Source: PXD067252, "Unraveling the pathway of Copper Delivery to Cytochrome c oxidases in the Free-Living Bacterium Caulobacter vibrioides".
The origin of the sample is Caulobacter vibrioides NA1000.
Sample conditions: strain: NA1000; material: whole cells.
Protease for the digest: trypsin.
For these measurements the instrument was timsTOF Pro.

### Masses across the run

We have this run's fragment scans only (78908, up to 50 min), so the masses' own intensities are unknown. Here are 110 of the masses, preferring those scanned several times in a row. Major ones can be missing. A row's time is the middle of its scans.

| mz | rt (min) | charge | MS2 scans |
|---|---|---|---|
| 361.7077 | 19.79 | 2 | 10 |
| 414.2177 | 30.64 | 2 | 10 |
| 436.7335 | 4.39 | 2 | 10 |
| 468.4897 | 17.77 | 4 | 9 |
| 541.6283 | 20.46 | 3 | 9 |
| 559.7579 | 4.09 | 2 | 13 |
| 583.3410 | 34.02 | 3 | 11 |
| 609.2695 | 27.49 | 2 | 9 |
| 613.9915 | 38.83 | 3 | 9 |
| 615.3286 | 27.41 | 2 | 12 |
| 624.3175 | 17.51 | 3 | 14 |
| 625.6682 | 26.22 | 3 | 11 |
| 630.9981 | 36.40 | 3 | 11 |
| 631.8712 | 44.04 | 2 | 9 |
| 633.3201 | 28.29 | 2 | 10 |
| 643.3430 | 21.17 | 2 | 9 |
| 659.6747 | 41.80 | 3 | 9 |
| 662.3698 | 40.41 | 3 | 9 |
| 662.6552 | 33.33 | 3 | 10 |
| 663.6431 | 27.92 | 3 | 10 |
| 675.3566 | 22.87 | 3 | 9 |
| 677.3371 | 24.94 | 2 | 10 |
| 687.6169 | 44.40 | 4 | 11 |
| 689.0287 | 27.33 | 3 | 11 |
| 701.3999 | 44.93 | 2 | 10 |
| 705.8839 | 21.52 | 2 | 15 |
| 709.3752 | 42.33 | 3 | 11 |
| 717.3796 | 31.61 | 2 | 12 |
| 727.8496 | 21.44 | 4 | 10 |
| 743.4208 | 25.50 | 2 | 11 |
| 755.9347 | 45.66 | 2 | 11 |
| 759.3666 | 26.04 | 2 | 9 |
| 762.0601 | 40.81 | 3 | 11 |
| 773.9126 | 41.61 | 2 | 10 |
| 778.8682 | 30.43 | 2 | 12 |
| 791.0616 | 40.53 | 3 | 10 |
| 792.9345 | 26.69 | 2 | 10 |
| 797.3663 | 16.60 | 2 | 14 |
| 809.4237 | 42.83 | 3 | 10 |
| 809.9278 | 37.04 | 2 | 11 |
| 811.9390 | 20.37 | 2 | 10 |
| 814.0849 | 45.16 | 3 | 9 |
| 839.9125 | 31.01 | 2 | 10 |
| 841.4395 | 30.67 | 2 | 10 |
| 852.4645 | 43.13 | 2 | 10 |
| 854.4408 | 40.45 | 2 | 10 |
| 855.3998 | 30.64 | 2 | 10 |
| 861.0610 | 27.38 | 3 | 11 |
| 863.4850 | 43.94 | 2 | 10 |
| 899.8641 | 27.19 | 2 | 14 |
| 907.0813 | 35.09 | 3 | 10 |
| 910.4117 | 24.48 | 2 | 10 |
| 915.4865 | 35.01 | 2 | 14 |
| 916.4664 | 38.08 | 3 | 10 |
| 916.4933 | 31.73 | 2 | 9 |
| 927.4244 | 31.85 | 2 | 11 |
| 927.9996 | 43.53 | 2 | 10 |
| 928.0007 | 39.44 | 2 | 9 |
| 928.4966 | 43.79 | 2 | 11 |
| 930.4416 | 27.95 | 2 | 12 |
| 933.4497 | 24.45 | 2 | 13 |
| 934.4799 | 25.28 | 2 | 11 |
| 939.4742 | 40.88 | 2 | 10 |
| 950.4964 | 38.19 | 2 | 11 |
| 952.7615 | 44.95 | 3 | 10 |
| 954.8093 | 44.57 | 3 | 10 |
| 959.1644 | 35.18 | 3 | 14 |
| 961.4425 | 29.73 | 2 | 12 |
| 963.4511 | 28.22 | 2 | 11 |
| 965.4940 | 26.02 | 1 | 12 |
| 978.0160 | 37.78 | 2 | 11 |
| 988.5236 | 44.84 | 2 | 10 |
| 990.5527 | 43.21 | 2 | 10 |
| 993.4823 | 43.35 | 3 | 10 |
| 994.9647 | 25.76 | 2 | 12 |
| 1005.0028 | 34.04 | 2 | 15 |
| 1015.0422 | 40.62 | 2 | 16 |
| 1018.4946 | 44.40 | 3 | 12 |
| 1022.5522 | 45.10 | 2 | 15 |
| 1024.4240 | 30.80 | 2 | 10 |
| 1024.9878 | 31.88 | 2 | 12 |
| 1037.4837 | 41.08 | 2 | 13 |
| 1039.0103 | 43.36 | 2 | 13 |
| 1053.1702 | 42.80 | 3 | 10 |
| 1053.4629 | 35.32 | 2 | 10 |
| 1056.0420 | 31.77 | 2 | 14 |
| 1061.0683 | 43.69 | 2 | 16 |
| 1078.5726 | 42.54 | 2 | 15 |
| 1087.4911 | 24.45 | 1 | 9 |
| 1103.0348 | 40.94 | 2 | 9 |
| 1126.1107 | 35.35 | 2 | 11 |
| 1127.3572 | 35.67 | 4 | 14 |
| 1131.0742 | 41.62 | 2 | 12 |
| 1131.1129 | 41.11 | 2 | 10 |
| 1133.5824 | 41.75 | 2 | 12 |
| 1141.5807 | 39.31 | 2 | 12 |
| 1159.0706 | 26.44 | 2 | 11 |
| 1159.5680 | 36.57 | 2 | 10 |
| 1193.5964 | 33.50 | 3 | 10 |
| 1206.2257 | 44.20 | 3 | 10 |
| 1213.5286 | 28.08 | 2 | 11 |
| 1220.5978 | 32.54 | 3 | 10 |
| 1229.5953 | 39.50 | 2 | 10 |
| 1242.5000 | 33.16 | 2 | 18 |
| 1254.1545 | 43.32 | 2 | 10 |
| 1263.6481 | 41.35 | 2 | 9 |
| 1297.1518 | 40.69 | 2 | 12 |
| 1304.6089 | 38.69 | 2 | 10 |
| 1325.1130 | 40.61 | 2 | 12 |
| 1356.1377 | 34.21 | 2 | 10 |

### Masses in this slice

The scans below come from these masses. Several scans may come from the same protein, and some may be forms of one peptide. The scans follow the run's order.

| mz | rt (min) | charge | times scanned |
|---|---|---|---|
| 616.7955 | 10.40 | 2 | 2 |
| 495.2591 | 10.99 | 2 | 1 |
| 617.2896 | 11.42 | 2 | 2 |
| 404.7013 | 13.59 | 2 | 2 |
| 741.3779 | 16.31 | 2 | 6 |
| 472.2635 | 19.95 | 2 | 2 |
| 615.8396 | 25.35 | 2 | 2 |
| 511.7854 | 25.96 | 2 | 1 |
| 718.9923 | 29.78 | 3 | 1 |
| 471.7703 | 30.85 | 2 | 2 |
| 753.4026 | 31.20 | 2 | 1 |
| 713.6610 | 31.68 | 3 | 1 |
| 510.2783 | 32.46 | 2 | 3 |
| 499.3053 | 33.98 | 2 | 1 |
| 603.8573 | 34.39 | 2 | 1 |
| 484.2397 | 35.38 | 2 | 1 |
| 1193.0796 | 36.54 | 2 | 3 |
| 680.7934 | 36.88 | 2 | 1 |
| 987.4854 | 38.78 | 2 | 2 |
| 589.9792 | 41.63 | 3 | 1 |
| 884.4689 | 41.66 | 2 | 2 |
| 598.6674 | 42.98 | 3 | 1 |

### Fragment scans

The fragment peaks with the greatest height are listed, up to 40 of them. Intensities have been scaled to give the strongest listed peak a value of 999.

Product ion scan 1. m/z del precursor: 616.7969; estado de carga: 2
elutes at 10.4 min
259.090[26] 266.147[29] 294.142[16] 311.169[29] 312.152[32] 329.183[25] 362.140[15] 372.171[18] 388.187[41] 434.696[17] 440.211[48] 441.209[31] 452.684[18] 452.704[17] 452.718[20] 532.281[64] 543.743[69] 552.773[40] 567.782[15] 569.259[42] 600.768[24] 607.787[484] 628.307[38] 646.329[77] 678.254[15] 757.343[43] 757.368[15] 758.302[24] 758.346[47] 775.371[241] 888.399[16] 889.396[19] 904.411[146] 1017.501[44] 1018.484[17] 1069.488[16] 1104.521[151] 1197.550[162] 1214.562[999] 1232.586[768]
First choice: QSIEENNRDK
Probability: 99%
Source protein: Type I secretion outer membrane protein RsaFa (rsaFa, A0A0H3C731)
Peaks accounted for: 1232.586: precursor, 607.787: precursor-H2O²⁺, 775.371: y6, 1104.521: y9, 904.411: y7, 646.329: y5, 543.743: b9²⁺, 532.281: y4, 440.211: b4-H2O, 758.346: y6-NH3, 1017.501: y8, 569.259: b5-H2O, 388.187: y6²⁺, 552.773: y9²⁺, 628.307: y5-H2O, 312.152: b3-NH3, 311.169: b3-H2O, 259.090: int(EE), 329.183: b3, 452.704: y7²⁺, 757.368: y6-H2O

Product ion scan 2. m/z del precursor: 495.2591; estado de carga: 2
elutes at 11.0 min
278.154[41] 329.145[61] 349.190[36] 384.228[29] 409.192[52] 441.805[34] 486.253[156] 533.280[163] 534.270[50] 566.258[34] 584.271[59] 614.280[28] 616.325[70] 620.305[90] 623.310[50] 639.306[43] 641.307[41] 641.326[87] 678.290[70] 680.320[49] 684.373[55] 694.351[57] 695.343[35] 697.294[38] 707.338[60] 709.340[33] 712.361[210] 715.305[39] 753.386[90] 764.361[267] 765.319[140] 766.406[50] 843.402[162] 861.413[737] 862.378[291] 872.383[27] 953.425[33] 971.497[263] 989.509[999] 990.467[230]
First choice: KPGSSPSAMK
Probability: 99%
Source protein: Protein translocase subunit SecE (secE, A0A0H3CEJ9)
Peaks accounted for: 989.509: precursor, 861.413: y9, 764.361: y8, 712.361: b8, 533.280: y5, 843.402: b9, 486.253: precursor-H2O²⁺, 620.305: y6, 641.326: b7, 329.145: int(PGSS), 707.338: y7, 694.351: b8-H2O, 623.310: b7-H2O, 278.154: y2, 349.190: y3
Probable co-eluting peptide: KPSGEDMAR, charge 2, m/z 495.74; its peaks: 614.280: b6, 678.290: y6, 765.319: y7, 862.378: y8

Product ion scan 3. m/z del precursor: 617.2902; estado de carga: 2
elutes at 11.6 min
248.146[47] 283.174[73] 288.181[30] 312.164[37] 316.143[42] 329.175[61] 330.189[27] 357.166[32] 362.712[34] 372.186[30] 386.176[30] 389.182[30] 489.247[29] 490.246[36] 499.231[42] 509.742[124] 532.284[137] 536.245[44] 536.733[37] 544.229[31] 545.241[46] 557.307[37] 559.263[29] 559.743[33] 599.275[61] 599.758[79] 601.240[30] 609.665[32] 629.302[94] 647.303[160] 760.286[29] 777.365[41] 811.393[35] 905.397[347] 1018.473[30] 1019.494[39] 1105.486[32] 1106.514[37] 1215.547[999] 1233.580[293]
Relative to scan 1, the neutral mass is about 0.99 Da heavier. Shared peaks include scan 1's b3 and y4. Moved by the same mass, divided by the ion's charge: scan 1's b9²⁺ to 544.229, y5 to 647.303, y7 to 905.397, y8 to 1018.473, y9 to 1105.486.
First choice: QSIEEN[+0.9840]NRDK
Probability: 95%
Source protein: Type I secretion outer membrane protein RsaFa (rsaFa, A0A0H3C731)
Peaks accounted for: 905.397: y7, 647.303: y5, 532.284: y4, 509.742: y8²⁺, 629.302: y5-H2O, 329.175: b3, 1105.486: y9, 544.229: b9²⁺, 1018.473: y8, 386.176: int(N[+0.9840]NR)

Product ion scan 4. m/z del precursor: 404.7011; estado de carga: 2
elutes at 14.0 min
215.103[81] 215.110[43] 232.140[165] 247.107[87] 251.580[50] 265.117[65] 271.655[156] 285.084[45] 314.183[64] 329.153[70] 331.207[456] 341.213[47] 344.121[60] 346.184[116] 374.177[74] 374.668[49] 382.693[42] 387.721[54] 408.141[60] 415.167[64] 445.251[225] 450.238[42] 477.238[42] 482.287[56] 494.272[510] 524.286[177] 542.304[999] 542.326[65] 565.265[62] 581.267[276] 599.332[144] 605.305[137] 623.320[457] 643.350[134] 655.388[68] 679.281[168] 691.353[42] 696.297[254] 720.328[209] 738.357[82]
First choice: ANEYVGR
Probability: 99%
Source protein: Type I secretion outer membrane protein RsaFa (rsaFa, A0A0H3C731)
Peaks accounted for: 494.272: y4, 623.320: y5, 331.207: y3, 720.328: y6-NH3, 232.140: y2, 605.305: y5-H2O, 314.183: y3-NH3, 215.110: y2-NH3, 477.238: y4-NH3

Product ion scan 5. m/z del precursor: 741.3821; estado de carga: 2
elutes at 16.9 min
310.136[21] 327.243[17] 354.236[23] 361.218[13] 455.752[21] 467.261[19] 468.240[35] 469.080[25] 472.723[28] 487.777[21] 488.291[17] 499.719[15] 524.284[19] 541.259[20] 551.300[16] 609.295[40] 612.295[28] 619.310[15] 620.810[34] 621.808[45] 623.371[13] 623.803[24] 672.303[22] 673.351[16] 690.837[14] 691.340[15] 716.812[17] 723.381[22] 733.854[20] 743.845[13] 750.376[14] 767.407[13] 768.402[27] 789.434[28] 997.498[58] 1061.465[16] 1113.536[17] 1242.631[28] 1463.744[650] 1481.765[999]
First choice: QLKDTEDKYSVR
Probability: 90%
Source protein: Type I secretion outer membrane protein RsaFa (rsaFa, A0A0H3C731)
Peaks accounted for: 1481.765: precursor, 997.498: y8, 620.810: y10²⁺, 612.295: y10-NH3²⁺, 467.261: b4-H2O, 524.284: y4, 750.376: y6-NH3, 361.218: y3, 767.407: y6

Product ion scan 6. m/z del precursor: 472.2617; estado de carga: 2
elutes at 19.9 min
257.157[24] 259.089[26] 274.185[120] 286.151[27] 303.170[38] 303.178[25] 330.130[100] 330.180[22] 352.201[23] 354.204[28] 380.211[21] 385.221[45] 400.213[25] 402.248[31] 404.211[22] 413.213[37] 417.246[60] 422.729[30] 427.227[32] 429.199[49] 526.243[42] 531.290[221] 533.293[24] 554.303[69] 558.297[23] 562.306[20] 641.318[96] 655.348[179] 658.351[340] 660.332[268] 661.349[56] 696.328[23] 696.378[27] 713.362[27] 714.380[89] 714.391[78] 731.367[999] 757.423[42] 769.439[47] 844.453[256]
First choice: VLAEEVQR
Probability: 99%
Source protein: Pyridoxal phosphate homeostasis protein (CCNA_03861, A0A0H3CCP0)
Peaks accounted for: 731.367: y6, 660.332: y5, 844.453: y7, 531.290: y4, 330.130: int(AEE), 429.199: int(AEEV), 385.221: y3-NH3, 402.248: y3, 422.729: y7²⁺, 713.362: y6-H2O, 286.151: y2-NH3, 303.178: y2
Probable co-eluting peptide: TWTHLER, charge 2, m/z 471.74; its peaks: 417.246: y3, 526.243: b4, 554.303: y4, 655.348: y5

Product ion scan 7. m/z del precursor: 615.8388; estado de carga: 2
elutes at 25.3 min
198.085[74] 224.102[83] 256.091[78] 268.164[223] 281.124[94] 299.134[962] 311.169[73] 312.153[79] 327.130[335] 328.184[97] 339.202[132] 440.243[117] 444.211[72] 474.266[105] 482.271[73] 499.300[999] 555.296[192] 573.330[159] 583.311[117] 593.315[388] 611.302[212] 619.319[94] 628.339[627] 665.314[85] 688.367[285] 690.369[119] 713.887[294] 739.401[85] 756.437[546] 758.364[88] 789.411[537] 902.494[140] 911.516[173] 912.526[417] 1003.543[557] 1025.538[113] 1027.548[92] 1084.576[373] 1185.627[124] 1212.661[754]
First choice: QVTLTDVQQAK
Probability: 99%
Source protein: Type I secretion outer membrane protein RsaFa (rsaFa, A0A0H3C731)
Peaks accounted for: 1003.543: y9, 789.411: y7, 1084.576: b10, 688.367: y6, 573.330: y5, 902.494: y8, 474.266: y4, 739.401: b7-H2O, 312.153: b3-NH3, 311.169: b3-H2O, 444.211: int(TDVQ)

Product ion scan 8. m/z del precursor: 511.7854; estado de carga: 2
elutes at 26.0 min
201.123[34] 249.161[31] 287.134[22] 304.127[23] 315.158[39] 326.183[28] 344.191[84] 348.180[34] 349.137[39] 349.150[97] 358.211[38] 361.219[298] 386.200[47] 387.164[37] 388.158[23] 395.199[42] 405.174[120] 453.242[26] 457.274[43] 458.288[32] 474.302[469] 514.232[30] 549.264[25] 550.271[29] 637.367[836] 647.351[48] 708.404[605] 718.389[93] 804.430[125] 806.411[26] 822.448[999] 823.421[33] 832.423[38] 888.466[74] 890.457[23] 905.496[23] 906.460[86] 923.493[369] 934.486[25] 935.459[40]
First choice: VTNAYISVR
Probability: 99%
Source protein: Type I secretion outer membrane protein RsaFa (rsaFa, A0A0H3C731)
Peaks accounted for: 822.448: y7, 637.367: y5, 708.404: y6, 474.302: y4, 923.493: y8, 361.219: y3, 804.430: y7-H2O, 349.150: int(NAY), 906.460: y8-NH3, 344.191: y3-NH3, 386.200: b4, 457.274: y4-NH3, 201.123: b2, 453.242: y8-H2O²⁺, 549.264: b5, 287.134: int(TNA)

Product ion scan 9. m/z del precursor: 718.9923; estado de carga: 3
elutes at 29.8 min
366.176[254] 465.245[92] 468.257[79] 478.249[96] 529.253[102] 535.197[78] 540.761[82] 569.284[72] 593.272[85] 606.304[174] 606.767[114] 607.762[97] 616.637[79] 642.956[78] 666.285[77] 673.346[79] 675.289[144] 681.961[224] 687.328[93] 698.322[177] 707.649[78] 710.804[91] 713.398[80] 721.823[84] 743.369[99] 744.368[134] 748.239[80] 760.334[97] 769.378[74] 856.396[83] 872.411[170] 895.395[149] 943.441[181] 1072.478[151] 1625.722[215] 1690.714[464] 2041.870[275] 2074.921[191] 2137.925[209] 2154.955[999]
First choice: IDHVDGM[+15.9949]AVEEAEHQMATR
Probability: 99%
Source protein: Dehydrogenase with MaoC-like domain/dehydrogenase with MaoC-like domain (CCNA_03771, A0A0H3CE00)
Peaks accounted for: 2154.955: precursor, 1690.714: y15, 2041.870: y18, 366.176: b3, 943.441: y8, 606.304: y5, 872.411: y7, 1072.478: y9, 895.395: y16²⁺, 606.767: b11²⁺, 743.369: y6, 478.249: y4, 465.245: b4, 642.956: y17³⁺

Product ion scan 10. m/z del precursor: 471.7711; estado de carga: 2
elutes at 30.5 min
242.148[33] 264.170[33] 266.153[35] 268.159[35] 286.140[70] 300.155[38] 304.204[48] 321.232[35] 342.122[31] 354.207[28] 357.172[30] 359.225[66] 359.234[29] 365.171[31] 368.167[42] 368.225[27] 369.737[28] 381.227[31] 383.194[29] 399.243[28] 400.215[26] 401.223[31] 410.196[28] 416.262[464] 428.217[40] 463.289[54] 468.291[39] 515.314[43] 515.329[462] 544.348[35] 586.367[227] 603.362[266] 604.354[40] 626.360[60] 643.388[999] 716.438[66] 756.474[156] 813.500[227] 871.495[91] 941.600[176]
First choice: ADLGAVGALR
Probability: 99%
Source protein: Dehydrogenase with MaoC-like domain/dehydrogenase with MaoC-like domain (CCNA_03771, A0A0H3CE00)
Peaks accounted for: 643.388: y7, 416.262: y4, 515.329: y5, 586.367: y6, 756.474: y8, 871.495: y9, 286.140: int(DLG), 626.360: y7-NH3, 428.217: b5, 300.155: b3, 242.148: int(LGA), 357.172: b4, 359.234: y3

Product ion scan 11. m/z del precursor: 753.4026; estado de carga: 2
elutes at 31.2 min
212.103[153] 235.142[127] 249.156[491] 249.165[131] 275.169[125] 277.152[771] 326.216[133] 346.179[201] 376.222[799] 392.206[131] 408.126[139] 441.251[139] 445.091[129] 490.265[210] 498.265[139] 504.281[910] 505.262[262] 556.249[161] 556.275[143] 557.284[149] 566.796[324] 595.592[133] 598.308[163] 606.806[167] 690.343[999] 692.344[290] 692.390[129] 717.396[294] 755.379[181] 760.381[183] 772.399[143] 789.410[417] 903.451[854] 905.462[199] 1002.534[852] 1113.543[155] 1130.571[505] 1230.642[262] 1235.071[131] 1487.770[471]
First choice: LYVQVNVGQETQK
Probability: 99%
Source protein: Pyridoxal phosphate homeostasis protein (CCNA_03861, A0A0H3CCP0)
Peaks accounted for: 690.343: y6, 504.281: b4, 903.451: y8, 1002.534: y9, 376.222: b3, 277.152: b2, 1130.571: b10, 249.156: a2, 789.410: y7, 717.396: b6, 505.262: y4, 490.265: int(YVQV), 606.806: y11-NH3²⁺, 1113.543: b10-NH3, 557.284: y10-NH3²⁺, 772.399: y7-NH3, 275.169: y2

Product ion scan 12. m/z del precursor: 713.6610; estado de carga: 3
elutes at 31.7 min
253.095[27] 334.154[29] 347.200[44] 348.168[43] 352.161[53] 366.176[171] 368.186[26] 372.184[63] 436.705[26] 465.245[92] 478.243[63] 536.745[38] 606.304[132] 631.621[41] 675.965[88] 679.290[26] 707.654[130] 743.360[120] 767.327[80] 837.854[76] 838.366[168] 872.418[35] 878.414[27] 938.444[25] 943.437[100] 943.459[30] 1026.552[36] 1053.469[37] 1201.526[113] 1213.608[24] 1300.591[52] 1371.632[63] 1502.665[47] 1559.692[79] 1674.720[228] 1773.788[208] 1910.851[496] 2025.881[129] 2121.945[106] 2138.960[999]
Relative to scan 9, the neutral mass is about 15.99 Da lighter. Shared peaks include scan 9's b3, b4, y4, y5, y6 and y8. Moved by the same mass: scan 9's y15 to 1674.720, y18 to 2025.881.
First choice: IDHVDGMAVEEAEHQMATR
Probability: 99%
Source protein: Dehydrogenase with MaoC-like domain/dehydrogenase with MaoC-like domain (CCNA_03771, A0A0H3CE00)
Peaks accounted for: 2138.960: precursor, 1910.851: y17, 1674.720: y15, 1773.788: y16, 366.176: b3, 606.304: y5, 707.654: precursor-H2O³⁺, 2025.881: y18, 743.360: y6, 1201.526: y10, 943.437: y8, 465.245: b4, 675.965: y18³⁺, 767.327: b14²⁺, 1559.692: y14, 837.854: y15²⁺, 372.184: y6²⁺, 478.243: y4, 1371.632: y12, 352.161: int(DHV), 1300.591: y11, 1502.665: y13, 347.200: y3, 348.168: b3-H2O, 536.745: y9²⁺, 253.095: int(DH), 436.705: y7²⁺, 938.444: b9

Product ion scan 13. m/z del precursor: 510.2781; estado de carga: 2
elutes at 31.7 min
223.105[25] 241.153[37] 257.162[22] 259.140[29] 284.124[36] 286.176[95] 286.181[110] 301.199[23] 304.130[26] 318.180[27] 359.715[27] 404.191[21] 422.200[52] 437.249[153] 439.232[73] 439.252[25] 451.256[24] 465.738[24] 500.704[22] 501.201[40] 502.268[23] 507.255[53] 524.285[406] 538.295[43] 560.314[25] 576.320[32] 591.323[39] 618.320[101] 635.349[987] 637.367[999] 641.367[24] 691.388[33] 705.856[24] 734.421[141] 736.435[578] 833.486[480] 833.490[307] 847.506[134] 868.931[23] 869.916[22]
First choice: GEPVLSYVR
Probability: 99%
Source protein: Dehydrogenase with MaoC-like domain/dehydrogenase with MaoC-like domain (CCNA_03771, A0A0H3CE00)
Peaks accounted for: 637.367: y5, 736.435: y6, 524.285: y4, 833.490: y7, 437.249: y3, 507.255: y4-NH3, 284.124: b3, 359.715: y6-H2O²⁺, 439.252: int(EPVL), 257.162: y2-NH3
Probable co-eluting peptide: TALVPVYTR, charge 2, m/z 510.30; its peaks: 286.176: b3, 439.232: y3, 538.295: y4, 635.349: y5, 734.421: y6, 847.506: y7

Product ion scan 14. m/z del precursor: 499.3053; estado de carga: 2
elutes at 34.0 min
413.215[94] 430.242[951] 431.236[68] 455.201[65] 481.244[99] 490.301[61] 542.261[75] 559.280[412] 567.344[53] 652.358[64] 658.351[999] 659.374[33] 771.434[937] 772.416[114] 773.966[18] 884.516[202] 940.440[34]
First choice: LLLVEPSAR
Probability: 99%
Source protein: N-acetylglutamate synthase domain protein (CCNA_00191, A0A0H3C2Z8)
Peaks accounted for: 658.351: y6, 430.242: y4, 771.434: y7, 559.280: y5, 884.516: y8, 413.215: y4-NH3, 542.261: y5-NH3, 490.301: precursor-H2O²⁺

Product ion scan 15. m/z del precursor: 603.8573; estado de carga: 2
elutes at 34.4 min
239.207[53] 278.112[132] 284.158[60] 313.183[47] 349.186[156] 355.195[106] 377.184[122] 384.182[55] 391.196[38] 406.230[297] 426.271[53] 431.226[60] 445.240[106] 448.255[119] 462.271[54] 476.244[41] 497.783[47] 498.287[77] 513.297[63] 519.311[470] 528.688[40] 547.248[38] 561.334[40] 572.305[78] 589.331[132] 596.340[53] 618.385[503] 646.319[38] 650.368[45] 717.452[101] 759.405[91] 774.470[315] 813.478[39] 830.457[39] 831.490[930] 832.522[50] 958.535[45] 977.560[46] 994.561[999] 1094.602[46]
First choice: LVYGGVVISTAK
Probability: 99%
Source protein: Dehydrogenase with MaoC-like domain/dehydrogenase with MaoC-like domain (CCNA_03771, A0A0H3CE00)
Peaks accounted for: 994.561: y10, 831.490: y9, 618.385: y6, 519.311: y5, 774.470: y8, 406.230: y4, 589.331: b6, 278.112: int(YGG), 377.184: int(VYGG), 717.452: y7, 497.783: y10²⁺, 813.478: y9-H2O

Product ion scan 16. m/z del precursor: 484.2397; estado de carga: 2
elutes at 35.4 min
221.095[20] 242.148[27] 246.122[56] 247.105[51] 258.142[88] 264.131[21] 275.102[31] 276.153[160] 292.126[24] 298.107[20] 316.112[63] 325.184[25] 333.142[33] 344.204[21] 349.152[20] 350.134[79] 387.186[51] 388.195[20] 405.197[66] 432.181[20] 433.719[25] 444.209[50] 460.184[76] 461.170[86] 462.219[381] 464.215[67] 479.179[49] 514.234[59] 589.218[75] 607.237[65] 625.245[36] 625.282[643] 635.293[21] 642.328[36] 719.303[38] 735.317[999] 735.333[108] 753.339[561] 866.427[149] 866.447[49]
First choice: no confident match

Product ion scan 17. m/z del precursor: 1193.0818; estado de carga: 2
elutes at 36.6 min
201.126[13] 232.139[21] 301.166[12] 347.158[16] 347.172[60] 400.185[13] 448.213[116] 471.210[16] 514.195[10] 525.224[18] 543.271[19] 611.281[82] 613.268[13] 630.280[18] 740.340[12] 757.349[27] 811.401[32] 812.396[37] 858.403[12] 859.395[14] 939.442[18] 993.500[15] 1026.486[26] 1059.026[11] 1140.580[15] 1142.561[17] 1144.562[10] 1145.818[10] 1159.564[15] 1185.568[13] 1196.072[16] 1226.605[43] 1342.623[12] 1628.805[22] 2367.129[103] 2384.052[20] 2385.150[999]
First choice: NGVEAASQTSTLSLSQSLYTN[+0.9840]GR
Probability: 98%
Source protein: Type I secretion outer membrane protein RsaFa (rsaFa, A0A0H3C731)
Peaks accounted for: 2385.150: precursor, 448.213: y4, 611.281: y5, 347.172: y3, 1226.605: y11, 811.401: y7, 757.349: b8, 1026.486: y9, 1628.805: y15, 232.139: y2, 525.224: b6-NH3, 939.442: y8, 1159.564: b12, 993.500: y19²⁺, 400.185: b4, 858.403: b9, 1342.623: b14-NH3

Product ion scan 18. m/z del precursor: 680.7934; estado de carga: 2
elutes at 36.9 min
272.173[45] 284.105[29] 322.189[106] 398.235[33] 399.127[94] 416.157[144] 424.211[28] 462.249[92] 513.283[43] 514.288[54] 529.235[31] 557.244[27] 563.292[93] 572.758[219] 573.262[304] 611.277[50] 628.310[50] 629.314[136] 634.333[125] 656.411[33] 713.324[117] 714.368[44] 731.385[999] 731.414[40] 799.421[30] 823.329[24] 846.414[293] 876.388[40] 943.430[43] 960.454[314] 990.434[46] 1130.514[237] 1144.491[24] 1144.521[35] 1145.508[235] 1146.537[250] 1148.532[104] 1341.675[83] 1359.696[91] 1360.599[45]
First choice: TDPGNYFEDFR
Probability: 90%
Source protein: Dehydrogenase with MaoC-like domain/dehydrogenase with MaoC-like domain (CCNA_03771, A0A0H3CE00)
Peaks accounted for: 573.262: y9²⁺+i, 572.758: y9²⁺, 713.324: y5, 322.189: y2, 990.434: y7, 876.388: y6, 1144.491: y9
Probable co-eluting peptide: VLWNDPATGVMR, charge 2, m/z 679.85; its peaks: 462.249: y4, 513.283: b4, 628.310: b5, 634.333: y6, 731.385: y7, 846.414: y8, 960.454: y9, 1146.537: y10

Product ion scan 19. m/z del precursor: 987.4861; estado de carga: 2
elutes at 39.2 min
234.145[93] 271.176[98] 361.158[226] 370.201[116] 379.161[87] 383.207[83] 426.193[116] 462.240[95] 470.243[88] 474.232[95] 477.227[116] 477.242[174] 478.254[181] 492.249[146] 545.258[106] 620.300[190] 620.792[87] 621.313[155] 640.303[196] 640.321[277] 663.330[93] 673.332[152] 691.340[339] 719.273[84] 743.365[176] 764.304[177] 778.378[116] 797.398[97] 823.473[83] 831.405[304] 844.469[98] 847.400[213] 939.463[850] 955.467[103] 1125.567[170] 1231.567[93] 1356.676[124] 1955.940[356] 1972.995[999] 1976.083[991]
First choice: SAYGLQASASVAEVYGWSK
Probability: 99%
Source protein: Type I secretion outer membrane protein RsaFa (rsaFa, A0A0H3C731)
Peaks accounted for: 939.463: y8, 691.340: b7, 831.405: b9-H2O, 361.158: b4-H2O, 640.303: y5, 620.300: b6, 477.242: y4, 1125.567: y10, 673.332: b7-H2O, 492.249: b5, 778.378: b8, 474.232: b5-H2O, 234.145: y2, 379.161: b4

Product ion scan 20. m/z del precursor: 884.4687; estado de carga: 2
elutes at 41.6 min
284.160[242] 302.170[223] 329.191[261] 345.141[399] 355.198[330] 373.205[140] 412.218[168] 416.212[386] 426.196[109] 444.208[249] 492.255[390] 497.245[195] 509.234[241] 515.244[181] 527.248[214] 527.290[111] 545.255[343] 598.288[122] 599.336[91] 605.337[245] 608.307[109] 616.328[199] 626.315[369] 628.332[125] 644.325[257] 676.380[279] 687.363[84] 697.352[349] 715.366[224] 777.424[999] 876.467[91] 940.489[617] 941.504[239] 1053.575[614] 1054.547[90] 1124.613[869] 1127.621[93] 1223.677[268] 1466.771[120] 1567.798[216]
First choice: TVTAGDVALYTALYGPR
Probability: 99%
Source protein: Dehydrogenase with MaoC-like domain/dehydrogenase with MaoC-like domain (CCNA_03771, A0A0H3CE00)
Peaks accounted for: 777.424: y7, 1124.613: y10, 940.489: y8, 1053.575: y9, 345.141: int(TAGD), 492.255: y4, 626.315: b7-H2O, 697.352: b8-H2O, 545.255: b6, 355.198: b4-H2O, 676.380: y6, 1223.677: y11, 329.191: y3, 644.325: b7, 605.337: y5, 284.160: b3-H2O, 715.366: b8, 302.170: b3, 1567.798: y15, 527.248: b6-H2O, 616.328: a7, 412.218: b5-H2O, 373.205: b4, 1466.771: y14, 527.290: y9²⁺, 687.363: a8

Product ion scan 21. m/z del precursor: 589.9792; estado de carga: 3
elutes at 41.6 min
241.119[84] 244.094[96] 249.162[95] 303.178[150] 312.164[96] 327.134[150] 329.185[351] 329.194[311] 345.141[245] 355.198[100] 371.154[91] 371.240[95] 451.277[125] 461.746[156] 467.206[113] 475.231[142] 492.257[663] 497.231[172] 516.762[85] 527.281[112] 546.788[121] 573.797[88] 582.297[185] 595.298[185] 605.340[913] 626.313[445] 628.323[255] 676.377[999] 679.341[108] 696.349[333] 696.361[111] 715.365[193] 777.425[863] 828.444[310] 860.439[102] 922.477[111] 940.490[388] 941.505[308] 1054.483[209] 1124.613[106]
Same neutral mass as scan 20, at another charge and at about the same time. Recurring here: that scan's b8, y3, y4, y5, y6, y7, y8 and y10.
First choice: TVTAGDVALYTALYGPR
Probability: 99%
Source protein: Dehydrogenase with MaoC-like domain/dehydrogenase with MaoC-like domain (CCNA_03771, A0A0H3CE00)
Peaks accounted for: 676.377: y6, 605.340: y5, 777.425: y7, 492.257: y4, 626.313: b7-H2O, 940.490: y8, 329.194: y3, 828.444: b9, 345.141: int(TAGD), 715.365: b8, 461.746: y8-H2O²⁺, 303.178: y5²⁺, 475.231: y4-NH3, 922.477: y8-H2O, 1124.613: y10, 355.198: b4-H2O, 244.094: int(AGD), 312.164: y3-NH3

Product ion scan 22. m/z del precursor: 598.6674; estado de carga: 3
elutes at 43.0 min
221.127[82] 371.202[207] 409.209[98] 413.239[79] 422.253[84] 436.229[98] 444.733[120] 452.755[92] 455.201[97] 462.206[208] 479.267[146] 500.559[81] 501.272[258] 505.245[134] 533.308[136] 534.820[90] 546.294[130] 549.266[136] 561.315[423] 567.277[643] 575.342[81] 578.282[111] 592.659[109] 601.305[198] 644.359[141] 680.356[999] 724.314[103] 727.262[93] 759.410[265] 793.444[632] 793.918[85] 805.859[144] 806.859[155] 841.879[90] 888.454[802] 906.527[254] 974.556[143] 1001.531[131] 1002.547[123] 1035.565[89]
First choice: YRGALPTELIIGTFDK
Probability: 90%
Source protein: Type I secretion outer membrane protein RsaFa (rsaFa, A0A0H3C731)
Peaks accounted for: 680.356: y6, 888.454: b8, 567.277: y5, 793.444: y7, 561.315: b5, 759.410: b7, 501.272: b9²⁺, 906.527: y8, 371.202: b7-H2O²⁺, 549.266: y5-H2O, 1001.531: b9, 444.733: b8²⁺, 592.659: precursor-H2O³⁺, 409.209: y3, 1035.565: y9

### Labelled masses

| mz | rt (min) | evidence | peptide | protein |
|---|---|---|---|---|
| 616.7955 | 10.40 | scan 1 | QSIEENNRDK | rsaFa |
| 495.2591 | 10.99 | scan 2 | KPGSSPSAMK | secE |
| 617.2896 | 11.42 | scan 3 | QSIEEN[+0.9840]NRDK | rsaFa |
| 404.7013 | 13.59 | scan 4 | ANEYVGR | rsaFa |
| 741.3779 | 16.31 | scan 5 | QLKDTEDKYSVR | rsaFa |
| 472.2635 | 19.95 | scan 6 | VLAEEVQR | Pyridoxal phosphate homeostasis protein (A0A0H3CCP0) |
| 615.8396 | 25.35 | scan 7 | QVTLTDVQQAK | rsaFa |
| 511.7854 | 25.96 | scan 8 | VTNAYISVR | rsaFa |
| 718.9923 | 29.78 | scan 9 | IDHVDGM[+15.9949]AVEEAEHQMATR | Dehydrogenase with MaoC-like domain/dehydrogenase with MaoC-like domain (A0A0H3CE00) |
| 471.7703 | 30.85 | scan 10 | ADLGAVGALR | Dehydrogenase with MaoC-like domain/dehydrogenase with MaoC-like domain (A0A0H3CE00) |
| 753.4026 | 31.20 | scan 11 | LYVQVNVGQETQK | Pyridoxal phosphate homeostasis protein (A0A0H3CCP0) |
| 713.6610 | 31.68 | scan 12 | IDHVDGMAVEEAEHQMATR | Dehydrogenase with MaoC-like domain/dehydrogenase with MaoC-like domain (A0A0H3CE00) |
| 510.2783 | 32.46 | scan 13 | GEPVLSYVR | Dehydrogenase with MaoC-like domain/dehydrogenase with MaoC-like domain (A0A0H3CE00) |
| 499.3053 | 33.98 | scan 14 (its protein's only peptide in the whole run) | LLLVEPSAR | N-acetylglutamate synthase domain protein (A0A0H3C2Z8) (rests on one peptide) |
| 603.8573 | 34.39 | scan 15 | LVYGGVVISTAK | Dehydrogenase with MaoC-like domain/dehydrogenase with MaoC-like domain (A0A0H3CE00) |
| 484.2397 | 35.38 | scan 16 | unlabelled | - |
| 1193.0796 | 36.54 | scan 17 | NGVEAASQTSTLSLSQSLYTN[+0.9840]GR | rsaFa |
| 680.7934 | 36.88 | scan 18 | TDPGNYFEDFR | Dehydrogenase with MaoC-like domain/dehydrogenase with MaoC-like domain (A0A0H3CE00) |
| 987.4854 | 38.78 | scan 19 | SAYGLQASASVAEVYGWSK | rsaFa |
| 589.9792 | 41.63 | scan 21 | TVTAGDVALYTALYGPR | Dehydrogenase with MaoC-like domain/dehydrogenase with MaoC-like domain (A0A0H3CE00) |
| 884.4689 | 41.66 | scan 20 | TVTAGDVALYTALYGPR | Dehydrogenase with MaoC-like domain/dehydrogenase with MaoC-like domain (A0A0H3CE00) |
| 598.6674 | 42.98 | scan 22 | YRGALPTELIIGTFDK | rsaFa |

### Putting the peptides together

- Scans 1, 3, 4, 5, 7, 8, 17, 19 and 22: 8 peptides of Type I secretion outer membrane protein RsaFa (rsaFa, A0A0H3C731). These scans cover residues 68-86, 92-114, 144-152, 171-193, 327-336, 414-420 and 453-468 of its 527 residues.
- Scans 6 and 11: 2 peptides of Pyridoxal phosphate homeostasis protein (CCNA_03861, A0A0H3CCP0). These scans cover residues 104-111 and 118-130 of its 217 residues.
- Scans 9, 10, 12, 13, 15, 18, 20 and 21: 6 peptides of Dehydrogenase with MaoC-like domain/dehydrogenase with MaoC-like domain (CCNA_03771, A0A0H3CE00). These scans cover residues 4-14, 26-42, 135-143, 204-222, 246-257 and 298-307 of its 348 residues.